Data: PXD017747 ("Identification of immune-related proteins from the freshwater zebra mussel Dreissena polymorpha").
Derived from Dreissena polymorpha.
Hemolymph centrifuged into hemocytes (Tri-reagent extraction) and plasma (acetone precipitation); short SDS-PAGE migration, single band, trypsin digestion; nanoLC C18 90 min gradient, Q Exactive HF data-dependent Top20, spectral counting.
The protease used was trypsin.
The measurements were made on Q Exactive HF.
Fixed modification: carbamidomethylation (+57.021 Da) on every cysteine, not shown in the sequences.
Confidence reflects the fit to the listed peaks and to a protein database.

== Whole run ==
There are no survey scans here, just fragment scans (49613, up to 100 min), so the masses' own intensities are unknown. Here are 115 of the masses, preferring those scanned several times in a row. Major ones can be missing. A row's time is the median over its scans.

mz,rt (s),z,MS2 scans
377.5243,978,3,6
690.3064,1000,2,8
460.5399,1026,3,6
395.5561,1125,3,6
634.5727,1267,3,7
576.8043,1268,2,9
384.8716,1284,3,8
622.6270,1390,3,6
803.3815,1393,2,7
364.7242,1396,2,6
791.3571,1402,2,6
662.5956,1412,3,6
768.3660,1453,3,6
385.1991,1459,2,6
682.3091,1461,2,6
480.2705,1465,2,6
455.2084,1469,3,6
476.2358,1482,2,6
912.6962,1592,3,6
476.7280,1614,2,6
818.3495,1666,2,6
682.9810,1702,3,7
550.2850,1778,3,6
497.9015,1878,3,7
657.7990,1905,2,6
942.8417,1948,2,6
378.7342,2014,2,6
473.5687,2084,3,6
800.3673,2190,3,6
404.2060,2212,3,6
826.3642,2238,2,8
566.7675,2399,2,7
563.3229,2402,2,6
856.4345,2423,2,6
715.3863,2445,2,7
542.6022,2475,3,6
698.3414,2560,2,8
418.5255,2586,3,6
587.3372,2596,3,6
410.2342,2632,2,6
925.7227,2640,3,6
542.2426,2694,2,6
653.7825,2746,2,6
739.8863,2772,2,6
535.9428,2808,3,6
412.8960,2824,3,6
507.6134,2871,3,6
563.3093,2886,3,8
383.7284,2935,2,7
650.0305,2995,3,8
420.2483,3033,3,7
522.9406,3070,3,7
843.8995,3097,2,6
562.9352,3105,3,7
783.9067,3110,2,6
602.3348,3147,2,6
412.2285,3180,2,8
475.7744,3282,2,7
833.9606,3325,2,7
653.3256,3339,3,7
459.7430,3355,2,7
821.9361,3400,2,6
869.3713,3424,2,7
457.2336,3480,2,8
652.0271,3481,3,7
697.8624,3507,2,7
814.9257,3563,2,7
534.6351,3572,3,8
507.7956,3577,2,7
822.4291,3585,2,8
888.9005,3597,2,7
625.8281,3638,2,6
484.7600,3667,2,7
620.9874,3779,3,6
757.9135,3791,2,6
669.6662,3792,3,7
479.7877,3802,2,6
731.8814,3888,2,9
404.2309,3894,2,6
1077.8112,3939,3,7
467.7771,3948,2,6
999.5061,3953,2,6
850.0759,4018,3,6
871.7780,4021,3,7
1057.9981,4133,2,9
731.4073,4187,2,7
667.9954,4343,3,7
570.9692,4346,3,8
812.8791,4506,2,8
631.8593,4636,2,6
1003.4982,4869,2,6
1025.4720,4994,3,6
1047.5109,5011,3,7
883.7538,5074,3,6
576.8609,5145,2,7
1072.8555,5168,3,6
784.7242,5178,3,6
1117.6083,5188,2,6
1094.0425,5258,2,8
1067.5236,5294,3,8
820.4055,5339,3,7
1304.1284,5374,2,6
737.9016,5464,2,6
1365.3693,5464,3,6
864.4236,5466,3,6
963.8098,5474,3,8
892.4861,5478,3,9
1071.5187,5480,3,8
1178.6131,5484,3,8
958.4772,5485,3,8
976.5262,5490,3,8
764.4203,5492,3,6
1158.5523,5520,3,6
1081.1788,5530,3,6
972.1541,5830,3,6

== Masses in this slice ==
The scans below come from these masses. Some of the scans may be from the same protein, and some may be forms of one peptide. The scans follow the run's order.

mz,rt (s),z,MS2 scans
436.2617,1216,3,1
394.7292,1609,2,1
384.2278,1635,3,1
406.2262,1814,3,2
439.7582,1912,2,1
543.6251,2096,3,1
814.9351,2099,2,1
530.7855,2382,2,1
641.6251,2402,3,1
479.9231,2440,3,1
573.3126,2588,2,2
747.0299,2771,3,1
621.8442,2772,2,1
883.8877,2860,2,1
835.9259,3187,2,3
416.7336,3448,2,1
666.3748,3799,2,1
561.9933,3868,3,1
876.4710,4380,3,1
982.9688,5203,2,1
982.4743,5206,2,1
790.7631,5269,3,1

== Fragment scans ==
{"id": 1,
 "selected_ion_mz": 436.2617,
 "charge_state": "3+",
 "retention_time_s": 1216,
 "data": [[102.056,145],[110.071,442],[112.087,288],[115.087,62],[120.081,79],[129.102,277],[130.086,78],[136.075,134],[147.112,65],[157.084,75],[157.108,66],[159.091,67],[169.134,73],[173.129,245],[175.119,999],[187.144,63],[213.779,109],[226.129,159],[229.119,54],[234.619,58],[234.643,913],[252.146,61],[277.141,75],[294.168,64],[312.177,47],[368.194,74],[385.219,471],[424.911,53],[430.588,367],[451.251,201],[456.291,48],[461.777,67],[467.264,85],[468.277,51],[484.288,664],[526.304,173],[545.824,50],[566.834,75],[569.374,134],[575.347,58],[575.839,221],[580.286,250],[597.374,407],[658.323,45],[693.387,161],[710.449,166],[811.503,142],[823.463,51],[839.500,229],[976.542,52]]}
Interpreted peaks:
y1: 175.119
y3: 468.277
y3^2+: 234.643
y7^2+: 461.777
y8^2+: 526.304
y9^2+: 575.839
b3: 385.219
b4: 484.288
b5: 597.374
b6: 710.449
b7: 839.500
b8: 976.542
b9^2+: 566.834
y1-H2O: 157.108
y3-NH3: 451.251
y3-NH3^2+: 226.129
y4-NH3: 580.286
y5-NH3: 693.387
b3-NH3: 368.194
b4-NH3: 467.264
a4: 456.291
a5: 569.374
a7: 811.503
p-NH3^3+: 430.588
internal VE: 229.119
internal HR: 294.168
Imm-E: 102.056
Imm-H: 110.071
Imm-R-NH3: 112.087
Putative peptide: RVEVILEHRR
Probability: 99%
Not ruled out: none found
From: VWFD domain-containing protein (DPMN_083580, A0A9D3YA56)

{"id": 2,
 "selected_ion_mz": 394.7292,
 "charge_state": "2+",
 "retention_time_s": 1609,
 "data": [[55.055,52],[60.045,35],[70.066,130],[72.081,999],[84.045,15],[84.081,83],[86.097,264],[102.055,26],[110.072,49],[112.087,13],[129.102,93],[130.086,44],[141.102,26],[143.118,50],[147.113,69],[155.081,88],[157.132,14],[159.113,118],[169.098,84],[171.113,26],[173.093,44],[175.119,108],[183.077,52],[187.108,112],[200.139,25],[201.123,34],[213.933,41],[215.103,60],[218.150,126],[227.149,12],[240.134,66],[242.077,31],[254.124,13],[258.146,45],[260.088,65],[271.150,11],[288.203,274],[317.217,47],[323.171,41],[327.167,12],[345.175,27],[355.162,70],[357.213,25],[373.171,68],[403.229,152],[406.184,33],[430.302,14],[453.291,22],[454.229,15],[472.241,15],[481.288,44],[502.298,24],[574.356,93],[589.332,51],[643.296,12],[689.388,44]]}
Interpreted peaks:
y1: 147.113
y2: 218.150
y3: 317.217
y4: 430.302
y6: 574.356
y7: 689.388
b2: 215.103
b5: 472.241
y1-H2O: 129.102
y1-NH3: 130.086
y2-H2O: 200.139
y2-NH3: 201.123
b5-H2O: 454.229
a2: 187.108
internal VA-CO: 143.118
internal VA: 171.113
internal GSL-H2O: 240.134
internal DGS-H2O: 242.077
internal GSL: 258.146
internal DGS: 260.088
internal GSLV: 357.213
internal DGSL: 373.171
Imm-S: 60.045
Imm-V: 72.081
Imm-K-NH3: 84.081
Imm-L/I: 86.097
Putative peptide: VDGSLVAK
Probability: 99%
Not ruled out: none found
From: VWFD domain-containing protein (DPMN_083580, A0A9D3YA56)

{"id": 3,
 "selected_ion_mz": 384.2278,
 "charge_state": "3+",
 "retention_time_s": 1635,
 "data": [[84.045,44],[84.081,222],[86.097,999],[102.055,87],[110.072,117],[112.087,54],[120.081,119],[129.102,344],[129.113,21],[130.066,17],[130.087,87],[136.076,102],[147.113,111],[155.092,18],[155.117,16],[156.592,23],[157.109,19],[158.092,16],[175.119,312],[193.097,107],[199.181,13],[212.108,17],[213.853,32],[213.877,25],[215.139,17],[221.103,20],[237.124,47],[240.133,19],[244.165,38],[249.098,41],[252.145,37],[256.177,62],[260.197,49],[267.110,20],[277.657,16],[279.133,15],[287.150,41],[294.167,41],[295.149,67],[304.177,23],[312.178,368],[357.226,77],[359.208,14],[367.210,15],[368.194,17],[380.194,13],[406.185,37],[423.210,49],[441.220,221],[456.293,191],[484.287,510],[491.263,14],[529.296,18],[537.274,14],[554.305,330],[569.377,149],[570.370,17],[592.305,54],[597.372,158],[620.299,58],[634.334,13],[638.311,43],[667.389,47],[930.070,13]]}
Against scan 1, this peptide measures about 156.10 Da lighter. Recurring here: scan 1's b4, b5 and y1. Moved by the same mass, divided by the ion's charge: scan 1's y3 to 312.178 (y2 here), y3^2+ to 156.592 (y2^2+ here).
Interpreted peaks:
y1: 175.119
y2: 312.178
y2^2+: 156.592
y3: 441.220
y4: 554.305
y4^2+: 277.657
y5: 667.389
b2: 256.177
b4: 484.287
b5: 597.372
y1-H2O: 157.109
y1-NH3: 158.092
y2-H2O: 294.167
y2-NH3: 295.149
y3-H2O: 423.210
y3-H2O^2+: 212.108
y4-NH3: 537.274
b2-NH3^2+: 120.081
b3-H2O: 367.210
b3-NH3: 368.194
a1: 129.113
a3: 357.226
a4: 456.293
a5: 569.377
internal EH-H2O: 249.098
internal EH: 267.110
internal LEH: 380.194
Imm-E-H2O: 84.045
Imm-L/I: 86.097
Imm-E: 102.055
Imm-H: 110.072
Imm-R-NH3: 112.087
Putative peptide: RVEVILEHR
Probability: 99%
Not ruled out: none found
From: VWFD domain-containing protein (DPMN_083580, A0A9D3YA56)

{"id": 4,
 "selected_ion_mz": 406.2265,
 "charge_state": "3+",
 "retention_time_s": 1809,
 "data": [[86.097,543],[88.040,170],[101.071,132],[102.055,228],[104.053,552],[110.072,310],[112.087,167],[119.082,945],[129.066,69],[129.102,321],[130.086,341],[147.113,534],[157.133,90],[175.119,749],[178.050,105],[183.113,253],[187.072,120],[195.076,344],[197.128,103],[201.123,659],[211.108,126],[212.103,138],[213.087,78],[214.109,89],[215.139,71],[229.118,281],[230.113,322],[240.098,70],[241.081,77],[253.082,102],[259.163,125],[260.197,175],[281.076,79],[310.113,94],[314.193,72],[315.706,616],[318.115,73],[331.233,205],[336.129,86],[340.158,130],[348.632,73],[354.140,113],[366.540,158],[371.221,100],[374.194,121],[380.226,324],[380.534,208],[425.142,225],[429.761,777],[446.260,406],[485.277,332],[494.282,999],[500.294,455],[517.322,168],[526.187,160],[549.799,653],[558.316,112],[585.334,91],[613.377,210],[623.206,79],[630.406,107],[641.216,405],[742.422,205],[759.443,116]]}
Interpreted peaks:
y1: 175.119
y4: 517.322
y4^2+: 259.163
y5: 630.406
y5^2+: 315.706
y6: 759.443
y6^2+: 380.226
y7^2+: 429.761
y8^2+: 494.282
y9^2+: 558.316
b2: 230.113
y2-NH3: 314.193
y4-NH3: 500.294
y5-NH3: 613.377
y6-NH3: 742.422
y6-H2O^2+: 371.221
y8-H2O^2+: 485.277
y9-NH3^2+: 549.799
b2-H2O: 212.103
b2-NH3: 213.087
internal LS-H2O: 183.113
internal LS: 201.123
internal EV-H2O: 211.108
internal EV: 229.118
Imm-L/I: 86.097
Imm-Q: 101.071
Imm-E: 102.055
Imm-R-NH3: 112.087
Putative peptide: TQEVELSVRR
Probability: 50%
Not ruled out: TQEVEISVRR 50%
From: Alpha-2-macroglobulin domain-containing protein (DPMN_187017, A0A9D4DPQ8)

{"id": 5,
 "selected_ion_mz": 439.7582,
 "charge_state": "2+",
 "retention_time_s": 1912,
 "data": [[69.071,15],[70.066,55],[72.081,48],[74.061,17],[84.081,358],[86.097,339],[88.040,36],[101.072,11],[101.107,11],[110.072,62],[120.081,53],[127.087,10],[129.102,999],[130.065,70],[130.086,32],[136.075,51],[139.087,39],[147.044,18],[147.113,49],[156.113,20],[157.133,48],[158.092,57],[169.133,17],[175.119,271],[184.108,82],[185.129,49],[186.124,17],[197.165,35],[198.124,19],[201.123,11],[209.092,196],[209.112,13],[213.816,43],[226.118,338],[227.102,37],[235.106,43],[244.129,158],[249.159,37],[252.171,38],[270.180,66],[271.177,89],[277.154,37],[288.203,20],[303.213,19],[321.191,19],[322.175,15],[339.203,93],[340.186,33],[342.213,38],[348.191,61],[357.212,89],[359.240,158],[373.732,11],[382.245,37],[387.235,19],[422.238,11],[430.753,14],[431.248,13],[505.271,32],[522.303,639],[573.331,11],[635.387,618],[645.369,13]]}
Interpreted peaks:
y1: 175.119
y2: 288.203
y3: 359.240
y4: 522.303
y5: 635.387
y6^2+: 382.245
b2: 244.129
b3: 357.212
y1-NH3: 158.092
y2-NH3: 271.177
y3-NH3: 342.213
y4-NH3: 505.271
y6-NH3^2+: 373.732
b2-H2O: 226.118
b2-NH3: 227.102
b3-H2O: 339.203
b3-NH3: 340.186
a1: 88.040
p-H2O^2+: 430.753
p-NH3^2+: 431.248
internal AI-CO: 157.133
internal AI: 185.129
internal YA: 235.106
internal LY-CO: 249.159
internal LY: 277.154
internal LYA: 348.191
Imm-K-NH3: 84.081
Imm-L/I: 86.097
Imm-K: 101.107
Imm-Y: 136.075
Putative peptide: DKLYAIR
Probability: 95%
Not ruled out: none found
From: Alpha-2-macroglobulin domain-containing protein (DPMN_187017, A0A9D4DPQ8)

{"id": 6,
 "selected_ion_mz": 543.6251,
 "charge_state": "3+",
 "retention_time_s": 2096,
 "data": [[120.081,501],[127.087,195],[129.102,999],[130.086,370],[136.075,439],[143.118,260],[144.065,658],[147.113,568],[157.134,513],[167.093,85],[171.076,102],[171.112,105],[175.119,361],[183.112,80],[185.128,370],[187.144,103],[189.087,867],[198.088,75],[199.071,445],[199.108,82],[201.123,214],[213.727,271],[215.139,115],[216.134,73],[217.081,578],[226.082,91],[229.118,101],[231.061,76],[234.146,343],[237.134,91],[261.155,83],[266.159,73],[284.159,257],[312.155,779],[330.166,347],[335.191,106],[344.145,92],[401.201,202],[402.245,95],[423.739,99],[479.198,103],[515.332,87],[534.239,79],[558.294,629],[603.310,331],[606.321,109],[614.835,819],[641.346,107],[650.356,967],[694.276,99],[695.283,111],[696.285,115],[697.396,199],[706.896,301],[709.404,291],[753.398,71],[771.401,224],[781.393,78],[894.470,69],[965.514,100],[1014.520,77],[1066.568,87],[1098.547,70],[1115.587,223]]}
Interpreted peaks:
y1: 147.113
y2: 234.146
y3: 335.191
y6: 603.310
y8: 771.401
y10: 1014.520
y11: 1115.587
y11^2+: 558.294
y12^2+: 614.835
y13^2+: 650.356
y14^2+: 706.896
b2: 217.081
b3: 330.166
b4: 401.201
y1-H2O: 129.102
y1-NH3: 130.086
y2-H2O: 216.134
y8-H2O: 753.398
y11-NH3: 1098.547
y12-NH3^2+: 606.321
y13-H2O^2+: 641.346
b2-H2O: 199.071
b3-H2O: 312.155
a2: 189.087
internal LA-CO: 157.134
internal LA: 185.128
internal TL-CO: 187.144
internal TL: 215.139
Putative peptide: DTLAITSRPAPGNTSK
Probability: 99%
Not ruled out: none found
From: VWFD domain-containing protein (DPMN_083580, A0A9D3YA56)

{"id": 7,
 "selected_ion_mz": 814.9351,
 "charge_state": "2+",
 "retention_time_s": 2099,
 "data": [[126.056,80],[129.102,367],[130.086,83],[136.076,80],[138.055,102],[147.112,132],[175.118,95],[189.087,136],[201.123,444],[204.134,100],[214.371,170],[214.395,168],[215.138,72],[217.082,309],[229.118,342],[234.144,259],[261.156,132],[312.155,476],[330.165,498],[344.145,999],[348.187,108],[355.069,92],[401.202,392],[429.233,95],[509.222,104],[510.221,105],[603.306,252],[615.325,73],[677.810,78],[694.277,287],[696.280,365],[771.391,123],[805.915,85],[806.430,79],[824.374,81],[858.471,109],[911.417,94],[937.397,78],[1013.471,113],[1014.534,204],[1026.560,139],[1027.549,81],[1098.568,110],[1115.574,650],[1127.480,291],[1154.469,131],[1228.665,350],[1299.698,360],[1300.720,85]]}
The same neutral mass as scan 6, at another charge and at about the same time. Shared peaks include that scan's b3, b4, y1, y2, y6, y8, y10 and y11.
Interpreted peaks:
y1: 147.112
y2: 234.144
y6: 603.306
y8: 771.391
y10: 1014.534
y11: 1115.574
y12: 1228.665
y13: 1299.698
b2: 217.082
b3: 330.165
b4: 401.202
b6: 615.325
b8: 858.471
b10: 1026.560
y1-H2O: 129.102
y1-NH3: 130.086
y11-NH3: 1098.568
b3-H2O: 312.155
a2: 189.087
p-H2O^2+: 805.915
p-NH3^2+: 806.430
internal TL: 215.138
Putative peptide: DTLAITSRPAPGNTSK
Probability: 99%
Not ruled out: none found
From: VWFD domain-containing protein (DPMN_083580, A0A9D3YA56)

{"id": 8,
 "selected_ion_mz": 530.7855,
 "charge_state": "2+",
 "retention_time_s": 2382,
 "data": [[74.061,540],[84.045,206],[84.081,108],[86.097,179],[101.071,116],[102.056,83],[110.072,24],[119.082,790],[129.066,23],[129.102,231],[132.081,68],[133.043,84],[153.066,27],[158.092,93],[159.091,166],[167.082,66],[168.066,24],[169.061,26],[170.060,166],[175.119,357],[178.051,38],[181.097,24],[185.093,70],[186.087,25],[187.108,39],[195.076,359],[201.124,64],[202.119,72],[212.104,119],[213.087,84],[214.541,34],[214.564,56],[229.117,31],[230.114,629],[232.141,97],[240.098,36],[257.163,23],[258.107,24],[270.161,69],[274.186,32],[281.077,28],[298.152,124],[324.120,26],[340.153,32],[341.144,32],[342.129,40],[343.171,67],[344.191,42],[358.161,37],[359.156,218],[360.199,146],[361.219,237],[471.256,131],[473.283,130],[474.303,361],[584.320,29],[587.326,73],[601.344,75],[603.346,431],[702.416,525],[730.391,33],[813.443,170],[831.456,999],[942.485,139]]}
Interpreted peaks:
y1: 175.119
y2: 274.186
y3: 361.219
y4: 474.303
y5: 603.346
y6: 702.416
y7: 831.456
b2: 230.114
b3: 359.156
y1-NH3: 158.092
y2-NH3: 257.163
y3-NH3: 344.191
y7-H2O: 813.443
y8-NH3: 942.485
y8-H2O^2+: 471.256
b2-H2O: 212.104
b2-NH3: 213.087
b3-H2O: 341.144
b3-NH3: 342.129
a1: 74.061
a2: 202.119
internal SV: 187.108
internal LS: 201.124
internal EV: 229.117
internal QE-H2O: 240.098
internal QE: 258.107
internal EVE: 358.161
Imm-E-H2O: 84.045
Imm-L/I: 86.097
Imm-Q: 101.071
Imm-E: 102.056
Putative peptide: TQEVELSVR
Probability: 50%
Not ruled out: TQEVEISVR 50%
From: Alpha-2-macroglobulin domain-containing protein (DPMN_187017, A0A9D4DPQ8)

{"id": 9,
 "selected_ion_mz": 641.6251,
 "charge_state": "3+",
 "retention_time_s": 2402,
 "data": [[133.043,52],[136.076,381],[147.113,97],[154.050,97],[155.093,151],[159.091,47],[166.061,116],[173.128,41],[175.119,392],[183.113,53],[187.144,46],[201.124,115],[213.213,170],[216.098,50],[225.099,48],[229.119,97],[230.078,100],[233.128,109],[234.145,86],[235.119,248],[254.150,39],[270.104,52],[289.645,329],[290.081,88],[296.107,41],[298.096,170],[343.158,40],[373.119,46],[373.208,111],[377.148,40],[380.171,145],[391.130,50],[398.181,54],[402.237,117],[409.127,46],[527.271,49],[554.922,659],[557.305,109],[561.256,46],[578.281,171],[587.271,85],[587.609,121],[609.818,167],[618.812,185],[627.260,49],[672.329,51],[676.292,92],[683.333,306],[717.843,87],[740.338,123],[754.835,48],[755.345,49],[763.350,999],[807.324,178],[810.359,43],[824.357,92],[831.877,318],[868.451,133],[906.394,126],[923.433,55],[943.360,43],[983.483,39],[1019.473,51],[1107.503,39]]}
Interpreted peaks:
y1: 175.119
y4: 578.281
y4^2+: 289.645
y6: 824.357
y10^2+: 618.812
y11^2+: 683.333
y12^2+: 763.350
y13^2+: 831.877
y13^3+: 554.922
y14^3+: 587.271
b3: 398.181
y4-NH3: 561.256
y6-NH3: 807.324
y7-NH3: 906.394
y8-NH3: 1019.473
y12-NH3^2+: 754.835
b3-H2O: 380.171
a2: 233.128
internal TV-CO: 173.128
internal TV-H2O: 183.113
internal TV: 201.124
internal PH: 235.119
internal HC-CO: 270.104
internal CE: 290.081
internal HC: 298.096
internal CET-H2O: 373.119
internal CET: 391.130
Imm-C(cam): 133.043
Imm-Y: 136.076
y14^3+ iso1: 587.609
Putative peptide: YPHCETVLVMDCSRR
Probability: 99%
Not ruled out: none found
From: VWFD domain-containing protein (DPMN_083580, A0A9D3YA56)

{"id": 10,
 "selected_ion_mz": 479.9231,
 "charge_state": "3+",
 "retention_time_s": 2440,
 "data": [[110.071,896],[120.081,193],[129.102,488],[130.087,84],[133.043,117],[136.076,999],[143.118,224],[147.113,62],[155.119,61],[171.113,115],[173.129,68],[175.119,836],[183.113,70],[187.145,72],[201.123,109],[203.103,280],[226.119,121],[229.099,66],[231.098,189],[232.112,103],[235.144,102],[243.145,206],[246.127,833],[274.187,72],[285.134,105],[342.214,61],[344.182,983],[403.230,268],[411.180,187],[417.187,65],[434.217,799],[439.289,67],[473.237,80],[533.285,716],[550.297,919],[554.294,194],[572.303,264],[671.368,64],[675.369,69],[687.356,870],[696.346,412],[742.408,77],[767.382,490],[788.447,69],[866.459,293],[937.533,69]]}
Interpreted peaks:
y1: 175.119
y2: 274.187
y3: 434.217
y4: 533.285
y5: 696.346
y6: 767.382
y7: 866.459
b2: 231.098
b4: 473.237
b5: 572.303
b6: 671.368
b7: 742.408
y3-NH3: 417.187
b5-H2O: 554.294
a2: 203.103
internal VA-CO: 143.118
internal VA: 171.113
internal NK: 243.145
internal NKV: 342.214
Imm-C(cam): 133.043
Imm-Y: 136.076
Putative peptide: TENKVVAYVCVR
Probability: 99%
Not ruled out: none found
From: VWFD domain-containing protein (DPMN_083580, A0A9D3YA56)

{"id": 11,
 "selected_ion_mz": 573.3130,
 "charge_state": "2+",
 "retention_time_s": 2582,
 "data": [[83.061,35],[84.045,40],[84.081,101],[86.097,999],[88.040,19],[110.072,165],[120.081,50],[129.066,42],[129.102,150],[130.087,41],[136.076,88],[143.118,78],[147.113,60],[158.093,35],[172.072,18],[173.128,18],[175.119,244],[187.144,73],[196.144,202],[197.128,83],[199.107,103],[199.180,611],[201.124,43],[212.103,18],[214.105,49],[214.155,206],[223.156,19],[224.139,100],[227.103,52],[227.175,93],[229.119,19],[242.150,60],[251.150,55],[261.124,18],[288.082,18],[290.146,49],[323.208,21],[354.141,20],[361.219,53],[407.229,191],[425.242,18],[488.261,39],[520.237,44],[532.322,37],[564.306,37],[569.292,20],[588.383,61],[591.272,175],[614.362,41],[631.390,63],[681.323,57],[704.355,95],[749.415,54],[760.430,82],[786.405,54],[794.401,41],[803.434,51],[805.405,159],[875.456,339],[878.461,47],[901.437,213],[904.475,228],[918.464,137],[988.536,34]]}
Interpreted peaks:
y1: 175.119
y2: 290.146
y4: 520.237
y5: 591.272
y6: 704.355
y7: 805.405
y8: 904.475
b2: 242.150
y1-NH3: 158.093
b2-H2O: 224.139
b3-H2O: 323.208
b4-NH3: 425.242
a2: 214.155
p-H2O^2+: 564.306
Imm-E-H2O: 84.045
Imm-L/I: 86.097
Imm-D: 88.040
Putative peptide: QIVTIATEDR
Probability: 99%
Not ruled out: none found
From: VWFD domain-containing protein (DPMN_083580, A0A9D3YA56)

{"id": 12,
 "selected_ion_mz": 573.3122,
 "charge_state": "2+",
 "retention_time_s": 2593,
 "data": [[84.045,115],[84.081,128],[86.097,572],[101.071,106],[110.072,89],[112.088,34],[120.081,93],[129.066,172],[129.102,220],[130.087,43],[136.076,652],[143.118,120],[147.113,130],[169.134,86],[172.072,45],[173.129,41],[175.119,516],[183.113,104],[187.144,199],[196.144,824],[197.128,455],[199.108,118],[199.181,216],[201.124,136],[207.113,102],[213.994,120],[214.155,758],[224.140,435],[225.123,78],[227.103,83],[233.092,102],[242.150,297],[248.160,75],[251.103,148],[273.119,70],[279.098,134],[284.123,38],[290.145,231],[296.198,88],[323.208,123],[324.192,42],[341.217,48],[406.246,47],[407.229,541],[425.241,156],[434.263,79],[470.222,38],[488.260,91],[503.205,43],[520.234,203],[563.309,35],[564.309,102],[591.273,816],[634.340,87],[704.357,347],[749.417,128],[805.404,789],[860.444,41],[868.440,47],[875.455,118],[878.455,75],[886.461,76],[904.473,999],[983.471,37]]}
The same precursor as scan 11 and at about the same time. Shared peaks include that scan's b2, y1, y2, y4, y5, y6, y7 and y8.
Interpreted peaks:
y1: 175.119
y2: 290.145
y4: 520.234
y5: 591.273
y6: 704.357
y7: 805.404
y8: 904.473
b2: 242.150
b3: 341.217
y2-NH3: 273.119
y4-NH3: 503.205
y8-H2O: 886.461
b2-H2O: 224.140
b2-NH3: 225.123
b3-H2O: 323.208
b3-NH3: 324.192
b4-NH3: 425.241
a1: 101.071
a2: 214.155
p-H2O^2+: 564.309
internal VT-CO: 173.129
internal VT-H2O: 183.113
internal VT: 201.124
Imm-E-H2O: 84.045
Imm-L/I: 86.097
Imm-R-NH3: 112.088
Putative peptide: QIVTIATEDR
Probability: 99%
Not ruled out: none found
From: VWFD domain-containing protein (DPMN_083580, A0A9D3YA56)

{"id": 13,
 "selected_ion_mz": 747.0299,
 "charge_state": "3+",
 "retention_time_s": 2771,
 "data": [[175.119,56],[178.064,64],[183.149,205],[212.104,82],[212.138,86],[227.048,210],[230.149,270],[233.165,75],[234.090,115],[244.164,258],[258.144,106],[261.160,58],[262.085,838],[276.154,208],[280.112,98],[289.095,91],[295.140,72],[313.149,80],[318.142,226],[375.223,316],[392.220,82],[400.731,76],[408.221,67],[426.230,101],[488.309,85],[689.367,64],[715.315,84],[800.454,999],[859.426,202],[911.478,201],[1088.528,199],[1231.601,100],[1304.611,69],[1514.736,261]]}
Interpreted peaks:
y2: 276.154
y3: 375.223
y4: 488.309
y7: 800.454
y7^2+: 400.731
y9: 1088.528
y11: 1304.611
y13: 1514.736
b2: 262.085
y2-H2O: 258.144
y7-NH3^2+: 392.220
y8-NH3: 911.478
a2: 234.090
internal PN: 212.104
internal TK-H2O: 212.138
internal TK: 230.149
internal CQ: 289.095
internal PNT-H2O: 295.140
internal PNT: 313.149
Putative peptide: TCFSTKPISECQPNTIVEK
Probability: 90%
Not ruled out: none found
From: VWFD domain-containing protein (DPMN_083580, A0A9D3YA56)

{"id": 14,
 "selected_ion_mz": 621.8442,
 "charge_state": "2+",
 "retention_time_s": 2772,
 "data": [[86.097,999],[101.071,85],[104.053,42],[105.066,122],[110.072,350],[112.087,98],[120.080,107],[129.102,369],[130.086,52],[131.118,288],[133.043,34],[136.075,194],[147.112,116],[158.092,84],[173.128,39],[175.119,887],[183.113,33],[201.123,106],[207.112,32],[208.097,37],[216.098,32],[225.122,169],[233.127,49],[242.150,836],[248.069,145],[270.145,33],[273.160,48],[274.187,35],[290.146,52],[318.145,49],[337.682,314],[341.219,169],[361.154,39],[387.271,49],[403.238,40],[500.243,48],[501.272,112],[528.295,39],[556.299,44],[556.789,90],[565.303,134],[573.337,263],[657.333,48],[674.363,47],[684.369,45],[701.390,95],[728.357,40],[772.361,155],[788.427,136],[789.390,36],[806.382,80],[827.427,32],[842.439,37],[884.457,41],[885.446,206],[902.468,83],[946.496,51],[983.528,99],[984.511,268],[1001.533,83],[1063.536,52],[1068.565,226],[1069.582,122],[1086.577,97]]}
Interpreted peaks:
y1: 175.119
y2: 290.146
y5: 674.363
y5^2+: 337.682
y6: 789.390
y7: 902.468
y8: 1001.533
y8^2+: 501.272
y9^2+: 565.303
b2: 242.150
b3: 341.219
b9: 1068.565
y1-NH3: 158.092
y4-NH3: 528.295
y5-NH3: 657.333
y6-NH3: 772.361
y7-H2O: 884.457
y7-NH3: 885.446
y8-H2O: 983.528
y8-NH3: 984.511
y9-H2O^2+: 556.299
y9-NH3^2+: 556.789
b2-NH3: 225.122
internal DEVR: 500.243
Imm-L/I: 86.097
Imm-Q: 101.071
Imm-R-NH3: 112.087
Putative peptide: LQVLDEVRDR
Probability: 99%
Not ruled out: none found
From: VWFD domain-containing protein (DPMN_083580, A0A9D3YA56)

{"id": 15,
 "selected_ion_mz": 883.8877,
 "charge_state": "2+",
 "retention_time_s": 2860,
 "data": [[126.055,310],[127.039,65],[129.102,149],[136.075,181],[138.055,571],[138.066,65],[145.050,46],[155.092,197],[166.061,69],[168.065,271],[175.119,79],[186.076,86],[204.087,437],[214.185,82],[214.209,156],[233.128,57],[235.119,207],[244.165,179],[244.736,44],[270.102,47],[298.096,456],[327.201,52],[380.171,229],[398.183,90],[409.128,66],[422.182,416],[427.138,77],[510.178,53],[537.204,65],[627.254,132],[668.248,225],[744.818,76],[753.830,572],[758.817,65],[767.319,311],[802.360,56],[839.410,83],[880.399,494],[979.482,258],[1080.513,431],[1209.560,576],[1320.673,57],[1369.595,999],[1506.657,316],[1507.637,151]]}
Against scan 9, this peptide measures about 156.09 Da lighter. Recurring here: scan 9's b3 and y1. Shifted by that mass, divided by the ion's charge: that scan's y4 to 422.182 (y3 here), y13^2+ to 753.830 (y12^2+ here).
Interpreted peaks:
y1: 175.119
y3: 422.182
y4: 537.204
y5: 668.248
y6: 767.319
y7: 880.399
y8: 979.482
y9: 1080.513
y10: 1209.560
y11: 1369.595
y12: 1506.657
y12^2+: 753.830
y13^2+: 802.360
b3: 398.183
y12-H2O^2+: 744.818
b3-H2O: 380.171
a2: 233.128
internal PH: 235.119
internal HC-CO: 270.102
internal HC: 298.096
internal HCE-H2O: 409.128
internal HCE: 427.138
Imm-Y: 136.075
Putative peptide: YPHCETVLVMDCSR
Probability: 99%
Not ruled out: none found
From: VWFD domain-containing protein (DPMN_083580, A0A9D3YA56)

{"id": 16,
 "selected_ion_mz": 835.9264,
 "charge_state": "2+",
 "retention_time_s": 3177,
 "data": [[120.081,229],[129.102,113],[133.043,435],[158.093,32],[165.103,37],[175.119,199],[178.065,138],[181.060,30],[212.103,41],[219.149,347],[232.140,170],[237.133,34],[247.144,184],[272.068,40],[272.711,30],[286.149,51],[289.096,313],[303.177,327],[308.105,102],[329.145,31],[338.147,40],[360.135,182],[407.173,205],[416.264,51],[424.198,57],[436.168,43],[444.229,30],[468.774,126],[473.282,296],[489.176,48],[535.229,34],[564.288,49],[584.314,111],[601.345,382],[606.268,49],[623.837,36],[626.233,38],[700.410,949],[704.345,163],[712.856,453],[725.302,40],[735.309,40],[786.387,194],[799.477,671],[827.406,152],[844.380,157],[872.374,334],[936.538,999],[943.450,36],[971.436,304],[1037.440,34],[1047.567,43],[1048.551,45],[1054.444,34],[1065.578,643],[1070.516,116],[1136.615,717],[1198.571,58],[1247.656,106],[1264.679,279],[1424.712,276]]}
Interpreted peaks:
y1: 175.119
y2: 232.140
y3: 303.177
y4: 416.264
y5: 473.282
y6: 601.345
y7: 700.410
y8: 799.477
y9: 936.538
y9^2+: 468.774
y10: 1065.578
y11: 1136.615
y12: 1264.679
y13: 1424.712
y13^2+: 712.856
y14^2+: 786.387
b2: 247.144
b3: 407.173
b4: 535.229
b5: 606.268
b6: 735.309
b7: 872.374
b8: 971.436
b9: 1070.516
b10: 1198.571
y1-NH3: 158.093
y3-NH3: 286.149
y6-NH3: 584.314
y10-H2O: 1047.567
y10-NH3: 1048.551
y12-NH3: 1247.656
y12-H2O^2+: 623.837
y13-NH3^2+: 704.345
a2: 219.149
a7: 844.380
a8: 943.450
p-NH3^2+: 827.406
internal HV: 237.133
internal CQ: 289.096
internal FC: 308.105
internal QAE: 329.145
internal AEH: 338.147
internal CQA: 360.135
internal CQAE: 489.176
Imm-F: 120.081
Imm-C(cam): 133.043
Putative peptide: VFCQAEHVVQGIAGR
Probability: 99%
Not ruled out: none found
From: Alpha-2-macroglobulin domain-containing protein (DPMN_187017, A0A9D4DPQ8)

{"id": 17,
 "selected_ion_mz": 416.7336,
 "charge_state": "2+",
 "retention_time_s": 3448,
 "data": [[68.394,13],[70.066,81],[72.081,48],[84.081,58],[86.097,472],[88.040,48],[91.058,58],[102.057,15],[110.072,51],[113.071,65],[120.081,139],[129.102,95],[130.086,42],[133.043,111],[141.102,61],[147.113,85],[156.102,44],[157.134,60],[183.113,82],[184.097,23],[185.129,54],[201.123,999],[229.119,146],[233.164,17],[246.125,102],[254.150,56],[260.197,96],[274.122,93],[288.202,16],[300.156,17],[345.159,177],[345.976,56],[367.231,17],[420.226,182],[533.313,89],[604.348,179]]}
Interpreted peaks:
y1: 147.113
y2: 260.197
y3: 420.226
y4: 533.313
y5: 604.348
b2: 229.119
b3: 300.156
y1-H2O: 129.102
y1-NH3: 130.086
a1: 88.040
a2: 201.123
internal LA-CO: 157.134
internal LA: 185.129
internal IC-CO: 246.125
internal IC: 274.122
internal AIC: 345.159
Imm-K-NH3: 84.081
Imm-L/I: 86.097
Imm-C(cam): 133.043
Putative peptide: DLAICIK
Probability: 99%
Not ruled out: none found
From: Isocitrate dehydrogenase [NADP] (DPMN_100112, A0A9D4R7W7)

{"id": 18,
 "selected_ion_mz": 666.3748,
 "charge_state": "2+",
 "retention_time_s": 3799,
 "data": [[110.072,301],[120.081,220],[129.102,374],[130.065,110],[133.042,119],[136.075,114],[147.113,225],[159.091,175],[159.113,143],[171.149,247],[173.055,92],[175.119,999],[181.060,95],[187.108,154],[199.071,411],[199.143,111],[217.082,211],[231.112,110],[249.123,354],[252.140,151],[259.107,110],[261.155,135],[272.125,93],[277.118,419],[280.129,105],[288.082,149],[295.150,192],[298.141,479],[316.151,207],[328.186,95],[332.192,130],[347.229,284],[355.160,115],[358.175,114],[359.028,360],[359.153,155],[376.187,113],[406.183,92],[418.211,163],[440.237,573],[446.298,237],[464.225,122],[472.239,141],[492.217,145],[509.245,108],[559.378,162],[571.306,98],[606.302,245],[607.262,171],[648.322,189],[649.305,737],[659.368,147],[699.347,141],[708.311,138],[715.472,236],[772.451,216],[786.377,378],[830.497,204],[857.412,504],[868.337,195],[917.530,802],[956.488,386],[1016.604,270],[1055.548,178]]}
Interpreted peaks:
y1: 147.113
y3: 347.229
y4: 446.298
y5: 559.378
y7: 715.472
y8: 830.497
y9: 917.530
y10: 1016.604
b2: 217.082
b3: 316.151
y1-H2O: 129.102
b2-H2O: 199.071
b3-H2O: 298.141
internal DGV: 272.125
internal VSDG: 359.153
Putative peptide: ESVVSDGVIVSIK
Probability: 99%
Not ruled out: none found
From: VWFD domain-containing protein (DPMN_083580, A0A9D3YA56)

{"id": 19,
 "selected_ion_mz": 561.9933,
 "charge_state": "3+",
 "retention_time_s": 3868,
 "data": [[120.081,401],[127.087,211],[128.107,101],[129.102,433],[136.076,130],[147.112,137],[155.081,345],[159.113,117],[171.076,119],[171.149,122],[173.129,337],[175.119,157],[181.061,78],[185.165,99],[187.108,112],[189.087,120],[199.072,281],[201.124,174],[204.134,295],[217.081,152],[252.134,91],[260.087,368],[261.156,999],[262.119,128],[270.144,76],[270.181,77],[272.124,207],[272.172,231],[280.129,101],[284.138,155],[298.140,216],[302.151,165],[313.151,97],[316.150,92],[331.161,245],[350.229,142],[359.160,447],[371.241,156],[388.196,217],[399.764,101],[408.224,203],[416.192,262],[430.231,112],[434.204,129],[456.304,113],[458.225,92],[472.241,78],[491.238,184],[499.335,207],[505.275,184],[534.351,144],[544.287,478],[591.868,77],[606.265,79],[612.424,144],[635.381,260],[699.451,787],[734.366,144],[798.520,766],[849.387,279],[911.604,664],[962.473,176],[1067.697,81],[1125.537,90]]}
Against scan 18, the neutral mass is about 352.22 Da heavier. The peaks in common include scan 18's b2 and b3. Shifted by that mass: scan 18's y1 to 499.335 (y4 here), y3 to 699.451 (y6 here), y4 to 798.520 (y7 here), y5 to 911.604 (y8 here), y7 to 1067.697 (y10 here).
Interpreted peaks:
y1: 175.119
y2: 272.172
y3: 371.241
y4: 499.335
y5: 612.424
y6: 699.451
y6^2+: 350.229
y7: 798.520
y7^2+: 399.764
y8: 911.604
y8^2+: 456.304
y10: 1067.697
y10^2+: 534.351
y11^2+: 591.868
y12^2+: 635.381
b2: 217.081
b3: 316.150
b2-H2O: 199.072
b3-H2O: 298.140
a2: 189.087
internal SDG: 260.087
internal GVI: 270.181
internal DGV: 272.124
Putative peptide: ESVVSDGVIVSIKVPR
Probability: 99%
Not ruled out: none found
From: VWFD domain-containing protein (DPMN_083580, A0A9D3YA56)

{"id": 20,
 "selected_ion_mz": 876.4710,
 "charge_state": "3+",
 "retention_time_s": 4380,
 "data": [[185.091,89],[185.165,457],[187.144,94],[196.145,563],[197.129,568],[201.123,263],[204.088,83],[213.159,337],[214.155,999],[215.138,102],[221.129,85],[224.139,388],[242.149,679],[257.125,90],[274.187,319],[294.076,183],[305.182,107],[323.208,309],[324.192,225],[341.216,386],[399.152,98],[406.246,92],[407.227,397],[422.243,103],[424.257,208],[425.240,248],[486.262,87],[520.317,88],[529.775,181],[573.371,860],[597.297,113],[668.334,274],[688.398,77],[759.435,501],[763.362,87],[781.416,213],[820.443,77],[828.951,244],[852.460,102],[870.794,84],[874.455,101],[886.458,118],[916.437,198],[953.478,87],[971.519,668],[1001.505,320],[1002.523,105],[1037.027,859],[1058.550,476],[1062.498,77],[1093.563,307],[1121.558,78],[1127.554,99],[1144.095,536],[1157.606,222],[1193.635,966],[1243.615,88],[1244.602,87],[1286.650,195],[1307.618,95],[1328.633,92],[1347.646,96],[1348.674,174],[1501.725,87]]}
Interpreted peaks:
y2: 274.187
y5: 573.371
y6: 688.398
y7: 759.435
y8: 874.455
y9^2+: 486.262
y10: 1058.550
y10^2+: 529.775
y11: 1157.606
y12: 1286.650
y16^2+: 886.458
y18^2+: 1001.505
y19^2+: 1037.027
y20^2+: 1093.563
y21^2+: 1144.095
y22^2+: 1193.635
b2: 242.149
b3: 341.216
b9: 971.519
b15^2+: 828.951
b2-H2O: 224.139
b3-H2O: 323.208
b3-NH3: 324.192
b4-H2O: 424.257
b4-NH3: 425.240
b9-H2O: 953.478
b15-NH3^2+: 820.443
a2: 214.155
p-NH3^3+: 870.794
internal SP: 185.091
internal IV-CO: 185.165
internal TI-CO: 187.144
internal TI-H2O: 197.129
internal VT: 201.123
internal IV: 213.159
internal TI: 215.138
internal PDAD: 399.152
Putative peptide: QIVTIATEDRTIEVSPDADSVLVR
Probability: 99%
Not ruled out: none found
From: VWFD domain-containing protein (DPMN_083580, A0A9D3YA56)

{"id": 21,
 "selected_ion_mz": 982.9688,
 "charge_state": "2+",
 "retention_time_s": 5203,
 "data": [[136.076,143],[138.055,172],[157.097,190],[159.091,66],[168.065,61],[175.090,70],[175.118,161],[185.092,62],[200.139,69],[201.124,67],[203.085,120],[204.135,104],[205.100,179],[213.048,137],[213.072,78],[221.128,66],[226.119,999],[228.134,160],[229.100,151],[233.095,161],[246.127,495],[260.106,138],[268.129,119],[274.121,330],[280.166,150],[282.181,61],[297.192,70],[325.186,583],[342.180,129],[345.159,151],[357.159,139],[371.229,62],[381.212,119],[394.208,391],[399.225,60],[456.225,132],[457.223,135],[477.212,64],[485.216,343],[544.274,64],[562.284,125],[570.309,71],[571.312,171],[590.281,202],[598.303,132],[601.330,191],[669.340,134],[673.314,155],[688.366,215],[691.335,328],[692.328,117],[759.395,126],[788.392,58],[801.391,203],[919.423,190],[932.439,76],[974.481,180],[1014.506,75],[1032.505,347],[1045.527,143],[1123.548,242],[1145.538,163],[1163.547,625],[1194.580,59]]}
Interpreted peaks:
y4: 477.212
y7: 801.391
y8: 932.439
y9: 1045.527
b4: 399.225
b5: 562.284
b6: 691.335
b7: 788.392
b8: 919.423
b9: 1032.505
b10: 1163.547
b3-H2O: 268.129
b4-H2O: 381.212
b5-H2O: 544.274
b6-H2O: 673.314
b9-H2O: 1014.506
b10-H2O: 1145.538
a4: 371.229
internal PQV: 325.186
internal CIA: 345.159
internal MPQ: 357.159
internal MPQV: 456.225
internal PQVC: 485.216
internal PSIYE: 590.281
internal PQVCI: 598.303
internal PQVCIA: 669.340
Imm-Y: 136.076
Putative peptide: TPSIYEPMIMPQVCIAN with an M+1 precursor
Probability: 99%
Not ruled out: none found
From: VWFD domain-containing protein (DPMN_083580, A0A9D3YA56)

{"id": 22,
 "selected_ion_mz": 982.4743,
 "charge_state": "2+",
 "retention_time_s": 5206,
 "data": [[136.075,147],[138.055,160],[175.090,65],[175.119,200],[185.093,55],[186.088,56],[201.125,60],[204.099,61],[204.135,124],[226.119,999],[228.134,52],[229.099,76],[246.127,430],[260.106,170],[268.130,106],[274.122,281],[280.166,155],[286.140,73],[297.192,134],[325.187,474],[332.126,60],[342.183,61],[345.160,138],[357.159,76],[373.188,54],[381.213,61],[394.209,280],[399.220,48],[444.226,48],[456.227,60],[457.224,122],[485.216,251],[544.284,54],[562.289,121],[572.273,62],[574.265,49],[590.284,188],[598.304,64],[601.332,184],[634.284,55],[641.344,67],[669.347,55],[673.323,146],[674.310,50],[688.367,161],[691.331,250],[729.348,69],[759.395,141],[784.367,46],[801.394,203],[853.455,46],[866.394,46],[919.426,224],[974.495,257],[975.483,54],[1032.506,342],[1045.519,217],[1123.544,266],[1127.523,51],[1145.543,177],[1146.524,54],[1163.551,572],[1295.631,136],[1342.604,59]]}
Interpreted peaks:
y2: 204.099
y7: 801.394
y9: 1045.519
b3: 286.140
b4: 399.220
b5: 562.289
b6: 691.331
b8: 919.426
b9: 1032.506
b10: 1163.551
y2-H2O: 186.088
y7-NH3: 784.367
b3-H2O: 268.130
b4-H2O: 381.213
b6-H2O: 673.323
b10-H2O: 1145.543
internal PQV: 325.187
internal PMI: 342.183
internal CIA: 345.160
internal MPQ: 357.159
internal VCI: 373.188
internal VCIA: 444.226
internal MPQV: 456.227
internal PQVC: 485.216
internal PSIYE: 590.284
internal PQVCI: 598.304
Imm-Y: 136.075
Putative peptide: TPSIYEPMIMPQVCIAN
Probability: 99%
Not ruled out: none found
From: VWFD domain-containing protein (DPMN_083580, A0A9D3YA56)

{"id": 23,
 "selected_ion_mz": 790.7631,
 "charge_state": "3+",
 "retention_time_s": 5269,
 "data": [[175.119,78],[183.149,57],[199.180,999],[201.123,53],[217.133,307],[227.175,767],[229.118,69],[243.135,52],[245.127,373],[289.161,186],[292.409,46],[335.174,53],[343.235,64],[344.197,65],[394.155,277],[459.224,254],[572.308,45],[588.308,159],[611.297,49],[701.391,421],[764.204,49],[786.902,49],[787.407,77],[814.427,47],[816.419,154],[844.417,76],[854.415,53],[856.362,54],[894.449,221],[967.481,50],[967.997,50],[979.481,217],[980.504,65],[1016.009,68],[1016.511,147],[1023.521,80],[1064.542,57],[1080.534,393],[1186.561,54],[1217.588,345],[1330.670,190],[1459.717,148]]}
Interpreted peaks:
y1: 175.119
y2: 289.161
y5: 588.308
y6: 701.391
y7: 816.419
y8: 979.481
y9: 1080.534
y10: 1217.588
y11: 1330.670
y12: 1459.717
y13^2+: 786.902
y14^2+: 844.417
y16^2+: 967.481
y17^2+: 1016.009
b2: 227.175
a2: 199.180
internal DL-CO: 201.123
internal PF-CO: 217.133
internal DL: 229.118
internal LE: 243.135
internal PF: 245.127
internal PFV: 344.197
internal PFVD: 459.224
internal PFVDL: 572.308
y13^2+ iso1: 787.407
y17^2+ iso1: 1016.511
Putative peptide: LILPFVDLELHTYDLGIENR
Probability: 99%
Not ruled out: none found
From: Isocitrate dehydrogenase [NADP] (DPMN_100112, A0A9D4R7W7)

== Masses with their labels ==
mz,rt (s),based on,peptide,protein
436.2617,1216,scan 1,RVEVILEHRR,VWFD domain-containing protein (A0A9D3YA56)
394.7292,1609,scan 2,VDGSLVAK,VWFD domain-containing protein (A0A9D3YA56)
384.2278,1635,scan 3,RVEVILEHR,VWFD domain-containing protein (A0A9D3YA56)
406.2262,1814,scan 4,TQEVELSVRR (I or L uncertain),Alpha-2-macroglobulin domain-containing protein (A0A9D4DPQ8)
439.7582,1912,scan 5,DKLYAIR,Alpha-2-macroglobulin domain-containing protein (A0A9D4DPQ8)
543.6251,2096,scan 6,DTLAITSRPAPGNTSK,VWFD domain-containing protein (A0A9D3YA56)
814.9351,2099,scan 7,DTLAITSRPAPGNTSK,VWFD domain-containing protein (A0A9D3YA56)
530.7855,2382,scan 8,TQEVELSVR (I or L uncertain),Alpha-2-macroglobulin domain-containing protein (A0A9D4DPQ8)
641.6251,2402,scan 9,YPHCETVLVMDCSRR,VWFD domain-containing protein (A0A9D3YA56)
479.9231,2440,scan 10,TENKVVAYVCVR,VWFD domain-containing protein (A0A9D3YA56)
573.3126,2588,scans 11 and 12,QIVTIATEDR,VWFD domain-containing protein (A0A9D3YA56)
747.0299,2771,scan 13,TCFSTKPISECQPNTIVEK,VWFD domain-containing protein (A0A9D3YA56)
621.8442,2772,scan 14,LQVLDEVRDR,VWFD domain-containing protein (A0A9D3YA56)
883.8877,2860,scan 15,YPHCETVLVMDCSR,VWFD domain-containing protein (A0A9D3YA56)
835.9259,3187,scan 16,VFCQAEHVVQGIAGR,Alpha-2-macroglobulin domain-containing protein (A0A9D4DPQ8)
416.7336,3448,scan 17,DLAICIK,Isocitrate dehydrogenase [NADP] (A0A9D4R7W7)
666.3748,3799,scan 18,ESVVSDGVIVSIK,VWFD domain-containing protein (A0A9D3YA56)
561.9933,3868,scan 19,ESVVSDGVIVSIKVPR,VWFD domain-containing protein (A0A9D3YA56)
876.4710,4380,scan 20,QIVTIATEDRTIEVSPDADSVLVR,VWFD domain-containing protein (A0A9D3YA56)
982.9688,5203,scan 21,TPSIYEPMIMPQVCIAN with an M+1 precursor,VWFD domain-containing protein (A0A9D3YA56)
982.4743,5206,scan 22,TPSIYEPMIMPQVCIAN,VWFD domain-containing protein (A0A9D3YA56)
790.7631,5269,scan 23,LILPFVDLELHTYDLGIENR,Isocitrate dehydrogenase [NADP] (A0A9D4R7W7)

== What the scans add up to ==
- Scans 1, 2, 3, 6, 7, 9, 10, 11, 12, 13, 14, 15, 18, 19, 20, 21 and 22: 14 peptides of VWFD domain-containing protein (DPMN_083580, A0A9D3YA56). These scans cover residues 25-87, 112-137, 221-251 and 266-292 of its 292 residues.
- Scans 4, 5, 8 and 16: 4 peptides of Alpha-2-macroglobulin domain-containing protein (DPMN_187017, A0A9D4DPQ8). These scans cover residues 697-711, 773-782 and 822-828 of its 946 residues.
- Scans 17 and 23: 2 peptides of Isocitrate dehydrogenase [NADP] (DPMN_100112, A0A9D4R7W7). These scans cover residues 18-37 and 363-369 of its 399 residues.